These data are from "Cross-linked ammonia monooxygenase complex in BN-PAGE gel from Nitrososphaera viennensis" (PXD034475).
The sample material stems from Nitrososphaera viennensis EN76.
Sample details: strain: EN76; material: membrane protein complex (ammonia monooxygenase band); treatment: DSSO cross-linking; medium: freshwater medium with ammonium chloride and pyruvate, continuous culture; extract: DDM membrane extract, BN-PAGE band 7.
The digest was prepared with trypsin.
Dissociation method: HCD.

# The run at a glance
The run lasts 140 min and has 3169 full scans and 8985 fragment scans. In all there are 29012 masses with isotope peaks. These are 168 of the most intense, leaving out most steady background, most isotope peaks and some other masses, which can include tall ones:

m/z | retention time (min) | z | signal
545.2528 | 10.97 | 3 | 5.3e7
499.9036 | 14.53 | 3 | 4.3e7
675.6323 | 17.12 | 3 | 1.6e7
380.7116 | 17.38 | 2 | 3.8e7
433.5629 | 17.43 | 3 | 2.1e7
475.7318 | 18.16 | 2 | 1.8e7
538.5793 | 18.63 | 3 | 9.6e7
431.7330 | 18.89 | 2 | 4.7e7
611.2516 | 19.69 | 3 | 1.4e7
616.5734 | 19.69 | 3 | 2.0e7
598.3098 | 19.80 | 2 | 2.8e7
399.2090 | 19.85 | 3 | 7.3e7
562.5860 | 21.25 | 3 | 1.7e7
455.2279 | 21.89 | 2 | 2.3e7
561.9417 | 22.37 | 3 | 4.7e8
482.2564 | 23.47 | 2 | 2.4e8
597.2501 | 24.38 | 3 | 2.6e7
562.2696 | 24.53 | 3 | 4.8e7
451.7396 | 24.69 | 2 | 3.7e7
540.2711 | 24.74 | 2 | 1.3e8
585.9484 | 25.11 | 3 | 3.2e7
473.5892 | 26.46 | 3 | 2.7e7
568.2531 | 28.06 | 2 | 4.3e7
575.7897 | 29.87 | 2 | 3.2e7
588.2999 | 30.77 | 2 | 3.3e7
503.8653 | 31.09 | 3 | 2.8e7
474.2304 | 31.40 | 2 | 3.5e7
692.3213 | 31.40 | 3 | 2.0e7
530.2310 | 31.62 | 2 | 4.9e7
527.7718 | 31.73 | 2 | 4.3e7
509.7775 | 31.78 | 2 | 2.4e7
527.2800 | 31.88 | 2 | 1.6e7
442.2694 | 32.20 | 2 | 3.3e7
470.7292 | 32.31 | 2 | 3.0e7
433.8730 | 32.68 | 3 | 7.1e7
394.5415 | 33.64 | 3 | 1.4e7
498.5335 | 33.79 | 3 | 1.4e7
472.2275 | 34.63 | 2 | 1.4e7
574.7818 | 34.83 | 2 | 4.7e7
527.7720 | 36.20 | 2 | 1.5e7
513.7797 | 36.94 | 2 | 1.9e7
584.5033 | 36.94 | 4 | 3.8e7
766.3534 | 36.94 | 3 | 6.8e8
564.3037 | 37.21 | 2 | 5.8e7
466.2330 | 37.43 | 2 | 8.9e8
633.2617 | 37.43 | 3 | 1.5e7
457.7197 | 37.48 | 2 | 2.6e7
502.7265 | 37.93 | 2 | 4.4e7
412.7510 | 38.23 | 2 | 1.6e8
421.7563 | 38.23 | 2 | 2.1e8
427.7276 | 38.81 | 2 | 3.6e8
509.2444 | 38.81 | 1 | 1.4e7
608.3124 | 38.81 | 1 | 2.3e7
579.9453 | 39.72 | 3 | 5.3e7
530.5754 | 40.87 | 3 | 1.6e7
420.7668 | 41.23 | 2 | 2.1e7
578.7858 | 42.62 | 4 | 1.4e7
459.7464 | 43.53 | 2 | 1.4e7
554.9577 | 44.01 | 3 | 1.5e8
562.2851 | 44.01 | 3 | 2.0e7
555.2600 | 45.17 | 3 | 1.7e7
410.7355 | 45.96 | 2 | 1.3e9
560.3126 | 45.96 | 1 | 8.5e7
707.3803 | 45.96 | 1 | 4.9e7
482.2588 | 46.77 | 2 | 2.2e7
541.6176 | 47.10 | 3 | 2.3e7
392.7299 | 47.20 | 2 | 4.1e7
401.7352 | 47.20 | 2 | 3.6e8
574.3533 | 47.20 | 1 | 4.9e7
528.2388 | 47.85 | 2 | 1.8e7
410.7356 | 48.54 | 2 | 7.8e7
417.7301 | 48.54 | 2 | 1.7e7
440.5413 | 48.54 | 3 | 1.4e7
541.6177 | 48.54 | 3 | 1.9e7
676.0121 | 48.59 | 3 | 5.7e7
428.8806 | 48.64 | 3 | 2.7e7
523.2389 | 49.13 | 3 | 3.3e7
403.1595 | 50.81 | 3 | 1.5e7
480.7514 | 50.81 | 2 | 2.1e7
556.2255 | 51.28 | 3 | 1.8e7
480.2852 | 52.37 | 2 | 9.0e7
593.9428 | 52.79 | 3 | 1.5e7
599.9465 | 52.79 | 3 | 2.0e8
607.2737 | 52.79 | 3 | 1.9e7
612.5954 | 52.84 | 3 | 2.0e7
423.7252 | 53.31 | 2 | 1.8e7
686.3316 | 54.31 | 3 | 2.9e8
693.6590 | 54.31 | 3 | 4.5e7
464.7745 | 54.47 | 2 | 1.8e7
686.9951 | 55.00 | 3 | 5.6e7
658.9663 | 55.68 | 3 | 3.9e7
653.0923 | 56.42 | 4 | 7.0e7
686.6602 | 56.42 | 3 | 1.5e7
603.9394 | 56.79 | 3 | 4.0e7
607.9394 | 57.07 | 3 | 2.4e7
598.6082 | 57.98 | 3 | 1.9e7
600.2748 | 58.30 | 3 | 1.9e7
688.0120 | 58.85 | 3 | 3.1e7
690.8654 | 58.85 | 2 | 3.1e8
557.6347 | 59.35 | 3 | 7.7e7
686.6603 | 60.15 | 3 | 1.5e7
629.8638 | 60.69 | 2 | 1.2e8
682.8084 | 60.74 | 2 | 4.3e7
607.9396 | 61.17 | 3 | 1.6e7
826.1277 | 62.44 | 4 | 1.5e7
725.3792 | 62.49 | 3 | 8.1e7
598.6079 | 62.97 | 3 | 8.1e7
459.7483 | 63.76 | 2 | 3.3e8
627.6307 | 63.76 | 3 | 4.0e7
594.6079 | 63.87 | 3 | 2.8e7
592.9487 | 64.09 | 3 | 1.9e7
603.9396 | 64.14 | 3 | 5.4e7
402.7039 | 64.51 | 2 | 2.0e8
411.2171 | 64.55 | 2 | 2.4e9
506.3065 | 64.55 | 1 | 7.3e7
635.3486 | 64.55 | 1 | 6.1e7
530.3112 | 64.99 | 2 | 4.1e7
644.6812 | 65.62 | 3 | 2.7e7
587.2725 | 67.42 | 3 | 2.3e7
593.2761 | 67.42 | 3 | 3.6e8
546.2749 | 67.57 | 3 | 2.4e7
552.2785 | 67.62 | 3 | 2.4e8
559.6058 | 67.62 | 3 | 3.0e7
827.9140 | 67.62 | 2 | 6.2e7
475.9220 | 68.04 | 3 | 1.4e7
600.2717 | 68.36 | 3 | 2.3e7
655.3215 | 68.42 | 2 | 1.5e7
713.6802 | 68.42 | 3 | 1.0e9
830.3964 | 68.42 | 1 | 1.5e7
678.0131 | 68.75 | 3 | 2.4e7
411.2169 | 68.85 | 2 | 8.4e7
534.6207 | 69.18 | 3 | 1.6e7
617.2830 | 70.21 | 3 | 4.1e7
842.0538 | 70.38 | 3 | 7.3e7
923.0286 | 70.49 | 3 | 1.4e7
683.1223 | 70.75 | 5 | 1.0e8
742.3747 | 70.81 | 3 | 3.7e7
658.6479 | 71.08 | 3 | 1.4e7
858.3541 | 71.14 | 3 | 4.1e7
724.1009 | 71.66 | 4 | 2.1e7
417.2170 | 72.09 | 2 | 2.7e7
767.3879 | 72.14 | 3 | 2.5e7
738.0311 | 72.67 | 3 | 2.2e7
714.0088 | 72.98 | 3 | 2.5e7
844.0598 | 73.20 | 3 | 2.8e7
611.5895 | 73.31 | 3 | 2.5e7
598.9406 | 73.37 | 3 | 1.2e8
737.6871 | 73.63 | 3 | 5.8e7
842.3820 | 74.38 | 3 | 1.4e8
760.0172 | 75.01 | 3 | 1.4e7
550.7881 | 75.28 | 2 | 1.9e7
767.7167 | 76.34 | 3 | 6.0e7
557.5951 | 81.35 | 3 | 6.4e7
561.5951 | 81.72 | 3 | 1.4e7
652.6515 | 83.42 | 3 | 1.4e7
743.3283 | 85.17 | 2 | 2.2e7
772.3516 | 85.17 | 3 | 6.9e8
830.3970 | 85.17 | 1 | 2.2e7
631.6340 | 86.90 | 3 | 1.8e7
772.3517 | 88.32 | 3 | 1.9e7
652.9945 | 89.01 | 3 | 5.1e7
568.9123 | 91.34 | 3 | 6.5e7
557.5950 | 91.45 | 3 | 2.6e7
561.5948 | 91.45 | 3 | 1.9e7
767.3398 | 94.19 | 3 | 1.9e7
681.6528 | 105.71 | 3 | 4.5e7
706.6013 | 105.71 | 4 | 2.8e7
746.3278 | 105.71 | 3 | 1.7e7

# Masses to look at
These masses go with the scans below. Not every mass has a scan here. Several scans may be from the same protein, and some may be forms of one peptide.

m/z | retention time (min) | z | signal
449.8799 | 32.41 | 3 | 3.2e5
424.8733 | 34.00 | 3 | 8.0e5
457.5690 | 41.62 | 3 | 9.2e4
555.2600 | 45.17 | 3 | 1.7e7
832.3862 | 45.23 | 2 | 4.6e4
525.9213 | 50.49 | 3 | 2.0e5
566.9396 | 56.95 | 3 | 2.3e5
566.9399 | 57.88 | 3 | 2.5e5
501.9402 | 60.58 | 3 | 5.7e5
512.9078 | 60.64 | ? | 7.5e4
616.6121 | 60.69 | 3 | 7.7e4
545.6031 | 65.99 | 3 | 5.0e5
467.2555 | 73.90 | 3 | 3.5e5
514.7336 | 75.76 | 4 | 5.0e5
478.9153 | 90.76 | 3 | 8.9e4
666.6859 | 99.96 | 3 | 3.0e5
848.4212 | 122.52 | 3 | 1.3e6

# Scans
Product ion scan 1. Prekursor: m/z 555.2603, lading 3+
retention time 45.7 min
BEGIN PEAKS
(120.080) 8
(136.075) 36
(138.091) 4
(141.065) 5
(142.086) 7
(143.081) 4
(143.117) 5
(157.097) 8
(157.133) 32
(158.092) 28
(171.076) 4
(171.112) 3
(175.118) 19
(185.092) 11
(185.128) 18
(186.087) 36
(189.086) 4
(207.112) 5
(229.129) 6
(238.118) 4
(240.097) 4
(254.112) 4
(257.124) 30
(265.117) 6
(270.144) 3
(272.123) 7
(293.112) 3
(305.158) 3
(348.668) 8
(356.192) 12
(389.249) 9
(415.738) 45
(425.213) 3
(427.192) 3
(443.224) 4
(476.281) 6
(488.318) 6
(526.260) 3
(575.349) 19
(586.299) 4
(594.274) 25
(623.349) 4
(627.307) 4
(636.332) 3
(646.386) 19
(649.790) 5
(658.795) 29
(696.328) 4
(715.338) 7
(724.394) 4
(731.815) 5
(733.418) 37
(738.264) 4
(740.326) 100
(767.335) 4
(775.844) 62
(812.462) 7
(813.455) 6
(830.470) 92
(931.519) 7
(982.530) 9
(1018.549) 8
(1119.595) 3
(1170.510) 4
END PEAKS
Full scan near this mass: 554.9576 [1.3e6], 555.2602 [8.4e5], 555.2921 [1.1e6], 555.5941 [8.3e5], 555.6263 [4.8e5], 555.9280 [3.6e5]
Matched peaks:
175.118: y1 +R
586.299: y4 +TYF
715.338: y5 +E
594.274: y9 2+
658.795: y10 2+ +E
740.326: y11 2+ +Y
775.844: y12 2+ +A
185.128: b2 +LA
158.092: y1-NH3
305.158: y2-NH3
1170.510: y9-NH3
649.790: y10-H2O 2+
731.815: y11-NH3 2+
767.335: y12-NH3 2+
157.133: a2
265.117: TY internal
293.112: YE internal
120.080: immonium F
136.075: immonium Y
Ranked matches:
  LAYESNRDETYFR - 0.99
From: Putative anaerobic ribonucleoside-triphosphate reductase (NVIE_020280, A0A060HM85)

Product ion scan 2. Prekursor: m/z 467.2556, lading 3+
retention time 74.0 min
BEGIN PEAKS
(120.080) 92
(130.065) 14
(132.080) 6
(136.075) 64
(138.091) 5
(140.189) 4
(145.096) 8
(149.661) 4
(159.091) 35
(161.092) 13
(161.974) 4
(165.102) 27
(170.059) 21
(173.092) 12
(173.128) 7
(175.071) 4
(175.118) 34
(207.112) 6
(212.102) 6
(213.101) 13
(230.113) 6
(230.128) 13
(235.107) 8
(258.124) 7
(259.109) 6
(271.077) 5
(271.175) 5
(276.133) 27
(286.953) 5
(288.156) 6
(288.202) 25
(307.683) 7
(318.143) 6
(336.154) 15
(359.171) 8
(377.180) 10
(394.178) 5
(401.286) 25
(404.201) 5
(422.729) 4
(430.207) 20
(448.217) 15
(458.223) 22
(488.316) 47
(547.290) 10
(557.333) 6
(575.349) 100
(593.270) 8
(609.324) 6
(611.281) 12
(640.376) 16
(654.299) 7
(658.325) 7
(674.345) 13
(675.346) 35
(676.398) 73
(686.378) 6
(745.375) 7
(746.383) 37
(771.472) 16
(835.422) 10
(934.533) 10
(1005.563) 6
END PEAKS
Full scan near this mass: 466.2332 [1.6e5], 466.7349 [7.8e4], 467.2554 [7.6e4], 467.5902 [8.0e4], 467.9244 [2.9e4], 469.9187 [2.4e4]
Matched peaks:
175.118: y1 +R
288.202: y2 +I
401.286: y3 +L
488.316: y4 +S
575.349: y5 +S
676.398: y6 +T
276.133: b2 +FQ
377.180: b3 +T
448.217: b4 +A
611.281: b5 +Y
271.175: y2-NH3
557.333: y5-H2O
771.472: y7-H2O
934.533: y8-H2O
1005.563: y9-H2O
258.124: b2-H2O
259.109: b2-NH3
359.171: b3-H2O
430.207: b4-H2O
593.270: b5-H2O
145.096: TA-CO internal
173.092: TA internal
175.071: SS internal
207.112: AY-CO internal
212.102: QT-H2O internal
230.113: QT internal
235.107: AY internal
288.156: SSL internal
318.143: TAY-H2O internal
336.154: TAY internal
120.080: immonium F
136.075: immonium Y
Ranked matches:
  FQTAYLTSSLIR - 0.99
From: Putative anaerobic ribonucleoside-triphosphate reductase (NVIE_020280, A0A060HM85)

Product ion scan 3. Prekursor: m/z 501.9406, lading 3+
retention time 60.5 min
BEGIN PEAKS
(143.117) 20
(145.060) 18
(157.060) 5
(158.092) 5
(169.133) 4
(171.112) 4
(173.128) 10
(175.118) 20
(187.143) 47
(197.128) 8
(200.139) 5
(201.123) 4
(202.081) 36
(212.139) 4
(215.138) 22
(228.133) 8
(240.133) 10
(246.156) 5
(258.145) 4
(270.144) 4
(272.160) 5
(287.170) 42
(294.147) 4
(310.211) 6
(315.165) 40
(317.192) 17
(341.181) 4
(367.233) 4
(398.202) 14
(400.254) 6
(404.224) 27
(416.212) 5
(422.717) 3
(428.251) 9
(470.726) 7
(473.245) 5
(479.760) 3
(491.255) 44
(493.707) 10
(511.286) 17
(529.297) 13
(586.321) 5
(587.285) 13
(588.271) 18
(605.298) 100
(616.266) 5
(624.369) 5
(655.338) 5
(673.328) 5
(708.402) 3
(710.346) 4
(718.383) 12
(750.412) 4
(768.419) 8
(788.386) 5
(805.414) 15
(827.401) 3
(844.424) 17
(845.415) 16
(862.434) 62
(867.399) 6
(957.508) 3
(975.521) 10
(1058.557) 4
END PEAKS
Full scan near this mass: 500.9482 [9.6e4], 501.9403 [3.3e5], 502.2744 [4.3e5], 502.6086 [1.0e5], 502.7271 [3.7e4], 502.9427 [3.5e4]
Matched peaks:
175.118: y1 +R
246.156: y2 +A
317.192: y3 +A
404.224: y4 +S
491.255: y5 +S
605.298: y6 +N
718.383: y7 +I
805.414: y8 +S
862.434: y9 +G
975.521: y10 +I
145.060: b2 +SG
202.081: b3 +G
315.165: b4 +I
428.251: b5 +I
529.297: b6 +T
158.092: y1-NH3
473.245: y5-H2O
587.285: y6-H2O
588.271: y6-NH3
294.147: y6-H2O 2+
788.386: y8-NH3
844.424: y9-H2O
845.415: y9-NH3
422.717: y9-H2O 2+
957.508: y10-H2O
1058.557: y11-H2O
586.321: y12-H2O 2+
511.286: b6-H2O
624.369: b7-H2O
768.419: b9-H2O
287.170: a4
400.254: a5
143.117: GI-CO internal
171.112: GI internal
173.128: SI-CO internal
187.143: IT-CO internal
197.128: IT-H2O internal
200.139: IN-CO internal
201.123: SI internal
215.138: IT internal
228.133: IN internal
240.133: IGS-H2O internal
258.145: IGS internal
272.160: TIG internal
Ranked matches:
  SGGIITIGSINSSAAR - 0.99
From: Putative anaerobic ribonucleoside-triphosphate reductase (NVIE_020280, A0A060HM85)

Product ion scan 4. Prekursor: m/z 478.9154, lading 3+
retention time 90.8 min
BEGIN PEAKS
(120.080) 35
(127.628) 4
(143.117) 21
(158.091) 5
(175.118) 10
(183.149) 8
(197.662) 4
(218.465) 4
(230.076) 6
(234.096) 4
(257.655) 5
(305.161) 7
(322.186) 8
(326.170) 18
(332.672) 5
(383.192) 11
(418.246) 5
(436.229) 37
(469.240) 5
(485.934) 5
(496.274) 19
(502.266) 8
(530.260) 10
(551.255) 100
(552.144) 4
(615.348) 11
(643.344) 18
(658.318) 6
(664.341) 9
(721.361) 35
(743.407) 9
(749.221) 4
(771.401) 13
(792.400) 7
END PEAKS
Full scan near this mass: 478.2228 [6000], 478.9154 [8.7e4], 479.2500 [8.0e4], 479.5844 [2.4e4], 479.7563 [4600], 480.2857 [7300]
Matched peaks:
175.118: y1 +R
322.186: y2 +F
436.229: y3 +N
551.255: y4 +D
664.341: y5 +I
332.672: y5 2+
721.361: y6 +G
792.400: y7 +A
496.274: b5
643.344: b6 +F
771.401: b8 +AG
158.091: y1-NH3
305.161: y2-NH3
183.149: a2
615.348: a6
743.407: a8
230.076: DN internal
326.170: PLD internal
383.192: PLDG internal
530.260: PLDGF internal
120.080: immonium F
Ranked matches:
  LPLDGFAGIDNFR - 0.99
From: Putative streptogramin lyase (NVIE_003330, A0A060HCR5)

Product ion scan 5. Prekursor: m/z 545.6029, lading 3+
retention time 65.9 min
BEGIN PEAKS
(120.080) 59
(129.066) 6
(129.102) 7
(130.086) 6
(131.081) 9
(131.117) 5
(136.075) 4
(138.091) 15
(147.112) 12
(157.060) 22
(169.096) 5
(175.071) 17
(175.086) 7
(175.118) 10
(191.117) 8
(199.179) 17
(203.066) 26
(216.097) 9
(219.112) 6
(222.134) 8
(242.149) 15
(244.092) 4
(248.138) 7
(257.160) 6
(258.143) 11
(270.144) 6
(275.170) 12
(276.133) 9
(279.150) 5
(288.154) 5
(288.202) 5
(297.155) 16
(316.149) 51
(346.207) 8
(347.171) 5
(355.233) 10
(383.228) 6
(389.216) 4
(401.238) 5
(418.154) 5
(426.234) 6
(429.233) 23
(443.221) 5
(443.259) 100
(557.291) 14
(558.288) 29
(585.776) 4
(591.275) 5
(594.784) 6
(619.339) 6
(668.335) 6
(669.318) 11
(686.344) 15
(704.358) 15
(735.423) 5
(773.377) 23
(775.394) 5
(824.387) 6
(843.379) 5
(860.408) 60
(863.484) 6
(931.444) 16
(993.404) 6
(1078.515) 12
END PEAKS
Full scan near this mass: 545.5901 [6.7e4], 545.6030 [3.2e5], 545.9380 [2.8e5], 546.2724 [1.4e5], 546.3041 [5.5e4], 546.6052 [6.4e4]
Matched peaks:
147.112: y1 +K
275.170: y2 +Q
138.091: y2 2+
346.207: y3 +A
443.259: y4 +P
222.134: y4 2+
558.288: y5 +D
686.344: y6 +Q
773.377: y7 +S
860.408: y8 +S
931.444: y9 +A
1078.515: y10 +F
203.066: b2 +SD
316.149: b3 +L
429.233: b4 +I
557.291: b5 +Q
704.358: b6 +F
775.394: b7 +A
129.102: y1-H2O
130.086: y1-NH3
257.160: y2-H2O
258.143: y2-NH3
426.234: y4-NH3
668.335: y6-H2O
669.318: y6-NH3
843.379: y8-NH3
594.784: y11-H2O 2+
175.071: a2
288.154: a3
401.238: a4
169.096: PA internal
191.117: FA-CO internal
216.097: SQ internal
219.112: FA internal
242.149: IQ internal
244.092: QD internal
248.138: QF-CO internal
276.133: QF internal
297.155: PAQ internal
347.171: QFA internal
355.233: LIQ internal
389.216: IQF internal
418.154: SSQD internal
120.080: immonium F
Ranked matches:
  SDLIQFASSQDPAQK - 0.99
From: Uncharacterized protein (NVIE_017570, A0A060HLC3)

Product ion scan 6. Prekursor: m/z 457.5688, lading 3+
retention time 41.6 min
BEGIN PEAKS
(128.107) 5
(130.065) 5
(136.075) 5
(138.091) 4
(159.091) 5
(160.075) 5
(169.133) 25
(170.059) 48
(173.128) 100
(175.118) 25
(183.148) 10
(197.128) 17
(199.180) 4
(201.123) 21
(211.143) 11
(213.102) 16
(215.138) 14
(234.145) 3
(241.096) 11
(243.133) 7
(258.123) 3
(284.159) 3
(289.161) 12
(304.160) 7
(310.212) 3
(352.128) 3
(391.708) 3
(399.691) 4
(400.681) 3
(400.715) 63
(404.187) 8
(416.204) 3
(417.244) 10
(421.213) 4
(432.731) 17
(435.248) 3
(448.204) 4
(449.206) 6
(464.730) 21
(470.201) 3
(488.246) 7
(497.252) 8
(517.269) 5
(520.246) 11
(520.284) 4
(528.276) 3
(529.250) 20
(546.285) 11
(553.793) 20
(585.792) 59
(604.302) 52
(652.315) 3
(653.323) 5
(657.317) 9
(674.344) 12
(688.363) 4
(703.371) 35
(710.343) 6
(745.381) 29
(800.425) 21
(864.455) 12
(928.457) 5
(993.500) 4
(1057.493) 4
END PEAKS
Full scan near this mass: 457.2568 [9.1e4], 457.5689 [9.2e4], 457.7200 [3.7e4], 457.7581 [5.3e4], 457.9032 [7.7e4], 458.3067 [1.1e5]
Matched peaks: none made
Ranked matches: none found

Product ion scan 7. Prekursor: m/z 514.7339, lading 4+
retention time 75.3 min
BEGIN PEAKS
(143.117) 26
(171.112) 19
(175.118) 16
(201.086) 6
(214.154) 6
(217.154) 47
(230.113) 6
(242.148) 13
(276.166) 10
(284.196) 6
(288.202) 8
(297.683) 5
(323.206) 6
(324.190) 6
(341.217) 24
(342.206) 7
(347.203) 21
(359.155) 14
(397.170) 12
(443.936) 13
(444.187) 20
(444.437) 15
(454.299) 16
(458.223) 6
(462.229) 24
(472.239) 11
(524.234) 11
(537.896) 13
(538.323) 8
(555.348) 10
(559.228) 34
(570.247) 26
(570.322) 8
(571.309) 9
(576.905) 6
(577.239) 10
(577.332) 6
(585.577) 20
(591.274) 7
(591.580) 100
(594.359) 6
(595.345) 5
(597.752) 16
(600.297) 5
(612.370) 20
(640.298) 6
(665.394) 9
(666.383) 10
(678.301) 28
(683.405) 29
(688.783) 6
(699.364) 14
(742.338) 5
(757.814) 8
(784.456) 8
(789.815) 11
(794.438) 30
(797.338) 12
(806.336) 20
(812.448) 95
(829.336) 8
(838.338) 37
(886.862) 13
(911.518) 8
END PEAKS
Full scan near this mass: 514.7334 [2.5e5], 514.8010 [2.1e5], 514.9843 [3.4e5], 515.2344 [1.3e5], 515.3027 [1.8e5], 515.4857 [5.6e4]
Matched peaks:
175.118: y1 +R
276.166: y2 +T
347.203: y3 +A
462.229: y4 +D
591.274: y5 +E
678.301: y6 +S
688.783: y12 2+
789.815: y14 2+ +SD
838.338: y15 2+ +P
886.862: y16 2+ +P
443.936: y16 4+
171.112: b2 +LG
284.196: b3 +L
757.814: y14-CH4SO 2+
806.336: y15-CH4SO 2+
829.336: y15-H2O 2+
143.117: a2
397.170: PPSD internal
444.187: y16 4+ M+1
444.437: y16 4+ M+2
Ranked matches:
  LGLPPSDISEM[Oxidation]LASEDATR with a calcium ion in place of two protons (+37.947 Da); the site is not settled - 0.90
From: Putative anaerobic ribonucleoside-triphosphate reductase (NVIE_020280, A0A060HM85)

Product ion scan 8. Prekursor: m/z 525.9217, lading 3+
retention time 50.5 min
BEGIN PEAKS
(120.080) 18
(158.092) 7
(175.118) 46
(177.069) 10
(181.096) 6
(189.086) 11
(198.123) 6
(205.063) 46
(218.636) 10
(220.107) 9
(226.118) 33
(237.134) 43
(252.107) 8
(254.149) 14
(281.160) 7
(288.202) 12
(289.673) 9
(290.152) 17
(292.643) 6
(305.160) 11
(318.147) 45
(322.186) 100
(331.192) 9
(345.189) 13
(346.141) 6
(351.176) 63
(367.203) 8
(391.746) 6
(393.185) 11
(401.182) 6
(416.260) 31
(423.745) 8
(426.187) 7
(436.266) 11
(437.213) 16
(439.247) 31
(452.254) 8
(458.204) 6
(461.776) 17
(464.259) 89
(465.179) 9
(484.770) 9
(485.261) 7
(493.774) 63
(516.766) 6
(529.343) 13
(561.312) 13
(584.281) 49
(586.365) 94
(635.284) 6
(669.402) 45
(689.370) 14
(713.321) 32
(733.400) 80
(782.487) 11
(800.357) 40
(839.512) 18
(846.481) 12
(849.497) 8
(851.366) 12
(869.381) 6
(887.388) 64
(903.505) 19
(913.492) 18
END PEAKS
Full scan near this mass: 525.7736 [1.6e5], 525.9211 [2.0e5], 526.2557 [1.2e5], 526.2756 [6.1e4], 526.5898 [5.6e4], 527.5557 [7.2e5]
Matched peaks:
175.118: y1 +R
322.186: y2 +F
437.213: y3 +D
584.281: y4 +F
292.643: y4 2+
713.321: y5 +E
800.357: y6 +S
887.388: y7 +S
237.134: b2 +VH
351.176: b3 +N
464.259: b4 +I
561.312: b5 +P
281.160: b5 2+
689.370: b6 +Q
345.189: b6 2+
158.092: y1-NH3
305.160: y2-NH3
869.381: y7-H2O
436.266: a4
198.123: PQ-CO internal
226.118: PQ internal
252.107: HN internal
120.080: immonium F
Ranked matches:
  VHNIPQSSEFDFR - 0.99
From: Luciferase-like monooxygenase family protein (NVIE_015060, A0A060HKE5)

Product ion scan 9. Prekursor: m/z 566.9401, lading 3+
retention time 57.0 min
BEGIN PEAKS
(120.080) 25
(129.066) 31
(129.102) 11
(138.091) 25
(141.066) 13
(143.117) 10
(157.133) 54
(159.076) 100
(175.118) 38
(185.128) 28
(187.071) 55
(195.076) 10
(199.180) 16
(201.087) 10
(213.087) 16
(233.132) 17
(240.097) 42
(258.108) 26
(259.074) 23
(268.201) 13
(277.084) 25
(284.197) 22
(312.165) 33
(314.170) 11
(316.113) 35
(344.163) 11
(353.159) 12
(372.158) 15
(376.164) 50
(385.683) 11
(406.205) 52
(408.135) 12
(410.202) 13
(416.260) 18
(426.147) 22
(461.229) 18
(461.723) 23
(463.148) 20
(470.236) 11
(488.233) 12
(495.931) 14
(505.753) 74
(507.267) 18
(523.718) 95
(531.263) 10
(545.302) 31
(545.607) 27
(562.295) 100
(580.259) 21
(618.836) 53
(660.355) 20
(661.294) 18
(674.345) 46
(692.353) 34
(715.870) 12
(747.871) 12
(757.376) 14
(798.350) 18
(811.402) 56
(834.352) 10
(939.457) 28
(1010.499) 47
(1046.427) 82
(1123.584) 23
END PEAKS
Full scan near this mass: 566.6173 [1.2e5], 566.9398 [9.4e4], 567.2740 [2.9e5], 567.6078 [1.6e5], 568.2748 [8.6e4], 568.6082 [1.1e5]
Matched peaks:
175.118: y1 +R
416.260: y4 +GLA
545.302: y5 +E
674.345: y6 +E
811.402: y7 +H
406.205: y7 2+
939.457: y8 +Q
470.236: y8 2+
1010.499: y9 +A
505.753: y9 2+
1123.584: y10 +I
562.295: y10 2+
618.836: y11 2+ +I
692.353: y12 2+ +M[Oxidation]
187.071: b2 +DA
316.113: b3 +E
463.148: b4 +M[Oxidation]
461.229: y8-H2O 2+
461.723: y8-NH3 2+
660.355: y12-CH4SO 2+
747.871: y13-H2O 2+
159.076: a2
545.607: p-CH4SO 3+
157.133: IA-CO internal
185.128: IA internal
201.087: AE internal
259.074: EM[Oxidation]-H2O internal
277.084: EM[Oxidation] internal
Ranked matches:
  DAEM[Oxidation]IIAQHEEGLAR - 0.99
From: Uncharacterized protein (NVIE_010770, A0A060HF91)

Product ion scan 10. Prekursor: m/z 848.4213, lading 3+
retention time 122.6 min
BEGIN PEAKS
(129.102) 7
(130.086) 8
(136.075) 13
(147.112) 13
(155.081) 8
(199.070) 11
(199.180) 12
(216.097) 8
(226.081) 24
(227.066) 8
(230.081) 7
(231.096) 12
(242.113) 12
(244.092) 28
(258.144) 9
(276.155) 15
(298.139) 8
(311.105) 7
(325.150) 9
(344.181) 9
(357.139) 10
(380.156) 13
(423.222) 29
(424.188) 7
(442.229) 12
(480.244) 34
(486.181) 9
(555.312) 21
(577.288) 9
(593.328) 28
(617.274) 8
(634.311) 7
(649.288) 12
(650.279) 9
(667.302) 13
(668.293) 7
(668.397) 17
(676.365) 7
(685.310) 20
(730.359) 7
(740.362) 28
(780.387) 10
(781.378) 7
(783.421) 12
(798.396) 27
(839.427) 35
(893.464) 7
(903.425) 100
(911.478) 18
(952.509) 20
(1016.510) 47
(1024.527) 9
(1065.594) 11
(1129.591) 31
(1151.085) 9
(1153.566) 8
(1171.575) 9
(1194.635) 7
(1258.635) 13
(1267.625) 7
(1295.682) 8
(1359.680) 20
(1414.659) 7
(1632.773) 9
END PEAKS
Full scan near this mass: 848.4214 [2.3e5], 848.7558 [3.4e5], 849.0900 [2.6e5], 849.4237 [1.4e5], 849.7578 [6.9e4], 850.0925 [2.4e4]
Matched peaks:
147.112: y1 +K
276.155: y2 +E
423.222: y3 +F
480.244: y4 +G
593.328: y5 +L
740.362: y6 +M[Oxidation]
903.425: y7 +Y
1016.510: y8 +I
1129.591: y9 +L
1258.635: y10 +E
1359.680: y11 +T
1632.773: y14 +DSA
244.092: b2 +EN
685.310: b7
798.396: b8 +L
911.478: b9 +I
1414.659: b14
129.102: y1-H2O
130.086: y1-NH3
258.144: y2-H2O
676.365: y6-CH4SO
839.427: y7-CH4SO
952.509: y8-CH4SO
1065.594: y9-CH4SO
1194.635: y10-CH4SO
1295.682: y11-CH4SO
226.081: b2-H2O
227.066: b2-NH3
380.156: b4-H2O
667.302: b7-H2O
780.387: b8-H2O
893.464: b9-H2O
216.097: a2
155.081: PG internal
231.096: TE internal
242.113: PGS internal
311.105: YM[Oxidation] internal
344.181: TEL internal
424.188: IYM[Oxidation] internal
442.229: PGSTV internal
555.312: PGSTVL internal
136.075: immonium Y
Ranked matches:
  ENPGSTVLIDSATELIYM[Oxidation]LGFEK - 0.99
From: Uncharacterized protein (NVIE_017570, A0A060HLC3)

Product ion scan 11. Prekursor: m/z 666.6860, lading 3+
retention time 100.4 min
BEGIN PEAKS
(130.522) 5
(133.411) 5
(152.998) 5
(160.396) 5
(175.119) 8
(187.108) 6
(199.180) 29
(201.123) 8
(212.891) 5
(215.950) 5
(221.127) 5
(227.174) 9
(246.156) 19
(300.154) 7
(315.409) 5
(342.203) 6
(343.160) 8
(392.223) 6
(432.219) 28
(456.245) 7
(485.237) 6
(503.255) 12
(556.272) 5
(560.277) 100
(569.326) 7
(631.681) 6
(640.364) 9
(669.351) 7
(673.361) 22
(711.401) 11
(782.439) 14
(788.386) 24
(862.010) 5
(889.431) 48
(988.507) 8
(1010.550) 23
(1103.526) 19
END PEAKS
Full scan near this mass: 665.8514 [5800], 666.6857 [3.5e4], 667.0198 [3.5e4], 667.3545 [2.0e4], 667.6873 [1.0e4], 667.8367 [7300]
Matched peaks:
175.119: y1 +R
246.156: y2 +A
432.219: y4 +GE
503.255: y5 +A
560.277: y6 +G
673.361: y7 +L
788.386: y8 +D
889.431: y9 +T
988.507: y10 +V
1103.526: y11 +D
227.174: b2 +IL
342.203: b3 +N[Deamidated]
456.245: b5 +GG
569.326: b6 +L
640.364: b7 +A
711.401: b8 +A
782.439: b9 +A
1010.550: b11 +LD
199.180: a2
201.123: VT internal
300.154: ALD internal
343.160: LN[Deamidated]GG internal
Ranked matches:
  ILN[Deamidated]GGLAAALDVTDLGAGEAR - 0.98
From: Putative anaerobic ribonucleoside-triphosphate reductase (NVIE_020280, A0A060HM85)

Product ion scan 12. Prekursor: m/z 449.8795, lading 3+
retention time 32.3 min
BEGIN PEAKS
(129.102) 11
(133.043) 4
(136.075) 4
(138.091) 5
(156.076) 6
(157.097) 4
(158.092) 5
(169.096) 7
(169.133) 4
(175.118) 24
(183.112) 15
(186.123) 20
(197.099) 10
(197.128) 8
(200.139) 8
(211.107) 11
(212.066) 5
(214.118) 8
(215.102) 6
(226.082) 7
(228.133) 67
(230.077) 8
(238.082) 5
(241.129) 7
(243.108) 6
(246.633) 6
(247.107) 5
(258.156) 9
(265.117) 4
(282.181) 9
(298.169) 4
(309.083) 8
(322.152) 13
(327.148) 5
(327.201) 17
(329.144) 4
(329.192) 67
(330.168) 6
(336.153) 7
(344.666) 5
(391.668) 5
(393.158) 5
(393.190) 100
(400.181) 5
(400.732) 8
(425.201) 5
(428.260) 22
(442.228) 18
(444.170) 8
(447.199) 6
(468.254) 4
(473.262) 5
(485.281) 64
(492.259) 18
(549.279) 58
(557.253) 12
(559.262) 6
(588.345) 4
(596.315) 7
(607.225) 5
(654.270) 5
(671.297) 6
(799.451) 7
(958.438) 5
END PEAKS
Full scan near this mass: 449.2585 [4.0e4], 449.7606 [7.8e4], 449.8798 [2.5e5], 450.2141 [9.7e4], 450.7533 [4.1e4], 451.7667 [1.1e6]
Matched peaks:
175.118: y1 +R
322.152: y2 +M[Oxidation]
393.190: y3 +A
197.099: y3 2+
492.259: y4 +V
246.633: y4 2+
549.279: y5 +G
228.133: b2 +LN
327.201: b3 +V
442.228: b4 +D
557.253: b5 +D
671.297: b6 +N
158.092: y1-NH3
258.156: y2-CH4SO
329.192: y3-CH4SO
428.260: y4-CH4SO
485.281: y5-CH4SO
211.107: b2-NH3
425.201: b4-NH3
654.270: b6-NH3
200.139: a2
129.102: GV-CO internal
157.097: GV internal
186.123: NV-CO internal
214.118: NV internal
215.102: VD internal
230.077: DN internal
243.108: NQ internal
329.144: NVD internal
444.170: NVDD internal
Ranked matches:
  LNVDDNQGVAM[Oxidation]R - 0.99
From: Putative thioredoxin (trxA1, A0A060HL08)

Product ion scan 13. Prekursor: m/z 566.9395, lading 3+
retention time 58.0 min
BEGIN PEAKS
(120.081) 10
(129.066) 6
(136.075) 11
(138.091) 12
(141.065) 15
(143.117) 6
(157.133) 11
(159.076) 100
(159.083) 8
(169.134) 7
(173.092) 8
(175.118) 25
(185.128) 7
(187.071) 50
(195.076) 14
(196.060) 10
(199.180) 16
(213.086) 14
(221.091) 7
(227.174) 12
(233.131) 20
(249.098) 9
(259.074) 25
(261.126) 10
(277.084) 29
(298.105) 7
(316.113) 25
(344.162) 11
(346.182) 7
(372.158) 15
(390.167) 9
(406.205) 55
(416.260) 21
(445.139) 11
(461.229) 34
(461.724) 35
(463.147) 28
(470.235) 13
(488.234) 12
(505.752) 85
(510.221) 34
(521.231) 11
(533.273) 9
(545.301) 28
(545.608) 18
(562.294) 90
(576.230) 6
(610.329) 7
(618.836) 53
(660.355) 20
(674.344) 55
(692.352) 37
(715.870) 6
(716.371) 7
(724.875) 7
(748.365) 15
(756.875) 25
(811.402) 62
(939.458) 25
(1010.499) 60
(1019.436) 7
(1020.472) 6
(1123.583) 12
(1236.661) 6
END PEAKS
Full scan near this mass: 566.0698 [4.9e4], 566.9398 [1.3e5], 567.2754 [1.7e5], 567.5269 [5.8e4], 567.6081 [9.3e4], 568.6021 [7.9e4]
The same precursor as scan 9. Shared peaks include that scan's y8, y8 2+, y9, y9 2+, y10, y10 2+, y11 2+ and y12 2+.
Matched peaks:
175.118: y1 +R
416.260: y4 +GLA
545.301: y5 +E
674.344: y6 +E
811.402: y7 +H
406.205: y7 2+
939.458: y8 +Q
470.235: y8 2+
1010.499: y9 +A
505.752: y9 2+
1123.583: y10 +I
562.294: y10 2+
1236.661: y11 +I
618.836: y11 2+
692.352: y12 2+ +M[Oxidation]
756.875: y13 2+ +E
187.071: b2 +DA
316.113: b3 +E
463.147: b4 +M[Oxidation]
576.230: b5 +I
461.229: y8-H2O 2+
461.724: y8-NH3 2+
660.355: y12-CH4SO 2+
724.875: y13-CH4SO 2+
748.365: y13-NH3 2+
298.105: b3-H2O
445.139: b4-H2O
159.076: a2
545.608: p-CH4SO 3+
157.133: IA-CO internal
185.128: IA internal
199.180: II-CO internal
227.174: II internal
233.131: M[Oxidation]I-CO internal
259.074: EM[Oxidation]-H2O internal
261.126: M[Oxidation]I internal
277.084: EM[Oxidation] internal
372.158: EM[Oxidation]I-H2O internal
390.167: EM[Oxidation]I internal
Ranked matches:
  DAEM[Oxidation]IIAQHEEGLAR - 0.99
From: Uncharacterized protein (NVIE_010770, A0A060HF91)

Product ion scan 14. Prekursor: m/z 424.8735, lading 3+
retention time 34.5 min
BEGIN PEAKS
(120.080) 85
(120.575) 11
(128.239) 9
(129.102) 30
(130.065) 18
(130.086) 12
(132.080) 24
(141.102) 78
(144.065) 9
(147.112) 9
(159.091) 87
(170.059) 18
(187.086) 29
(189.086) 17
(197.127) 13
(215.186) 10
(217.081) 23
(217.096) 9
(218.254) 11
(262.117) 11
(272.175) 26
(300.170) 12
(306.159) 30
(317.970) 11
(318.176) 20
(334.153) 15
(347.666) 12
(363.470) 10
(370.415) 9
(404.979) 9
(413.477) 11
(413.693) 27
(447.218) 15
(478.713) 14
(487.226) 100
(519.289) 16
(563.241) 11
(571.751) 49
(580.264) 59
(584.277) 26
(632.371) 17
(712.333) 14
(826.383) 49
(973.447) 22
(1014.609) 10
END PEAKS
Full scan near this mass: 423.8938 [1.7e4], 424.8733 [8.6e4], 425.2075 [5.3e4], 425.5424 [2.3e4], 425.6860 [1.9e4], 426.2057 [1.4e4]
Matched peaks:
147.112: y1 +K
318.176: y3 +GN
447.218: y4 +E
584.277: y5 +H
712.333: y6 +Q
413.693: y7 2+ +N
973.447: y8 +F
487.226: y8 2+
580.264: y9 2+ +W
300.170: b2 +IW
129.102: y1-H2O
130.086: y1-NH3
347.666: y6-H2O 2+
478.713: y8-NH3 2+
571.751: y9-NH3 2+
272.175: a2
262.117: FN internal
306.159: WF-CO internal
334.153: WF internal
120.080: immonium F
159.091: immonium W
Ranked matches:
  IWFNQHEGNK - 0.99
From: Putative streptogramin lyase (NVIE_003330, A0A060HCR5)

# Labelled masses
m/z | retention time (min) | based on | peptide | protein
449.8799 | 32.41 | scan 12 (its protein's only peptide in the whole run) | LNVDDNQGVAM[Oxidation]R | trxA1 (rests on one peptide)
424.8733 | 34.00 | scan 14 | IWFNQHEGNK | Putative streptogramin lyase (A0A060HCR5)
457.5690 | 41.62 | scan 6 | unknown | -
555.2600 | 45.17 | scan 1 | LAYESNRDETYFR | Putative anaerobic ribonucleoside-triphosphate reductase (A0A060HM85)
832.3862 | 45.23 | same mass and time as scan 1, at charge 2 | LAYESNRDETYFR | Putative anaerobic ribonucleoside-triphosphate reductase (A0A060HM85)
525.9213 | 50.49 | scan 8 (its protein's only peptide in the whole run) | VHNIPQSSEFDFR | Luciferase-like monooxygenase family protein (A0A060HKE5) (rests on one peptide)
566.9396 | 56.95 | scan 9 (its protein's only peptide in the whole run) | DAEM[Oxidation]IIAQHEEGLAR | Uncharacterized protein (A0A060HF91) (rests on one peptide)
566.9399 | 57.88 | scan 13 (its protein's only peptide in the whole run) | DAEM[Oxidation]IIAQHEEGLAR | Uncharacterized protein (A0A060HF91) (rests on one peptide)
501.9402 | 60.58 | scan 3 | SGGIITIGSINSSAAR | Putative anaerobic ribonucleoside-triphosphate reductase (A0A060HM85)
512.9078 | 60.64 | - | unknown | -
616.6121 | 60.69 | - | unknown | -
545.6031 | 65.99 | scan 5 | SDLIQFASSQDPAQK | Uncharacterized protein (A0A060HLC3)
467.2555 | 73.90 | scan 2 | FQTAYLTSSLIR | Putative anaerobic ribonucleoside-triphosphate reductase (A0A060HM85)
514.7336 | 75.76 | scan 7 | LGLPPSDISEM[Oxidation]LASEDATR with a calcium ion in place of two protons (+37.947 Da); the site is not settled | Putative anaerobic ribonucleoside-triphosphate reductase (A0A060HM85)
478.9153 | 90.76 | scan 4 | LPLDGFAGIDNFR | Putative streptogramin lyase (A0A060HCR5)
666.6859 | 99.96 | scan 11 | ILN[Deamidated]GGLAAALDVTDLGAGEAR | Putative anaerobic ribonucleoside-triphosphate reductase (A0A060HM85)
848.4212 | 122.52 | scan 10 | ENPGSTVLIDSATELIYM[Oxidation]LGFEK | Uncharacterized protein (A0A060HLC3)

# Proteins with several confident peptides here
- Scans 1, 2, 3, 7 and 11: 5 peptides of Putative anaerobic ribonucleoside-triphosphate reductase (NVIE_020280, A0A060HM85). These scans cover residues 169-180, 202-220, 424-439, 471-483 and 641-661 of its 711 residues.
- Scans 4 and 14: 2 peptides of Putative streptogramin lyase (NVIE_003330, A0A060HCR5). These scans cover residues 232-244 and 362-371 of its 543 residues.
- Scans 5 and 10: 2 peptides of Uncharacterized protein (NVIE_017570, A0A060HLC3). These scans cover residues 100-114 and 486-508 of its 554 residues.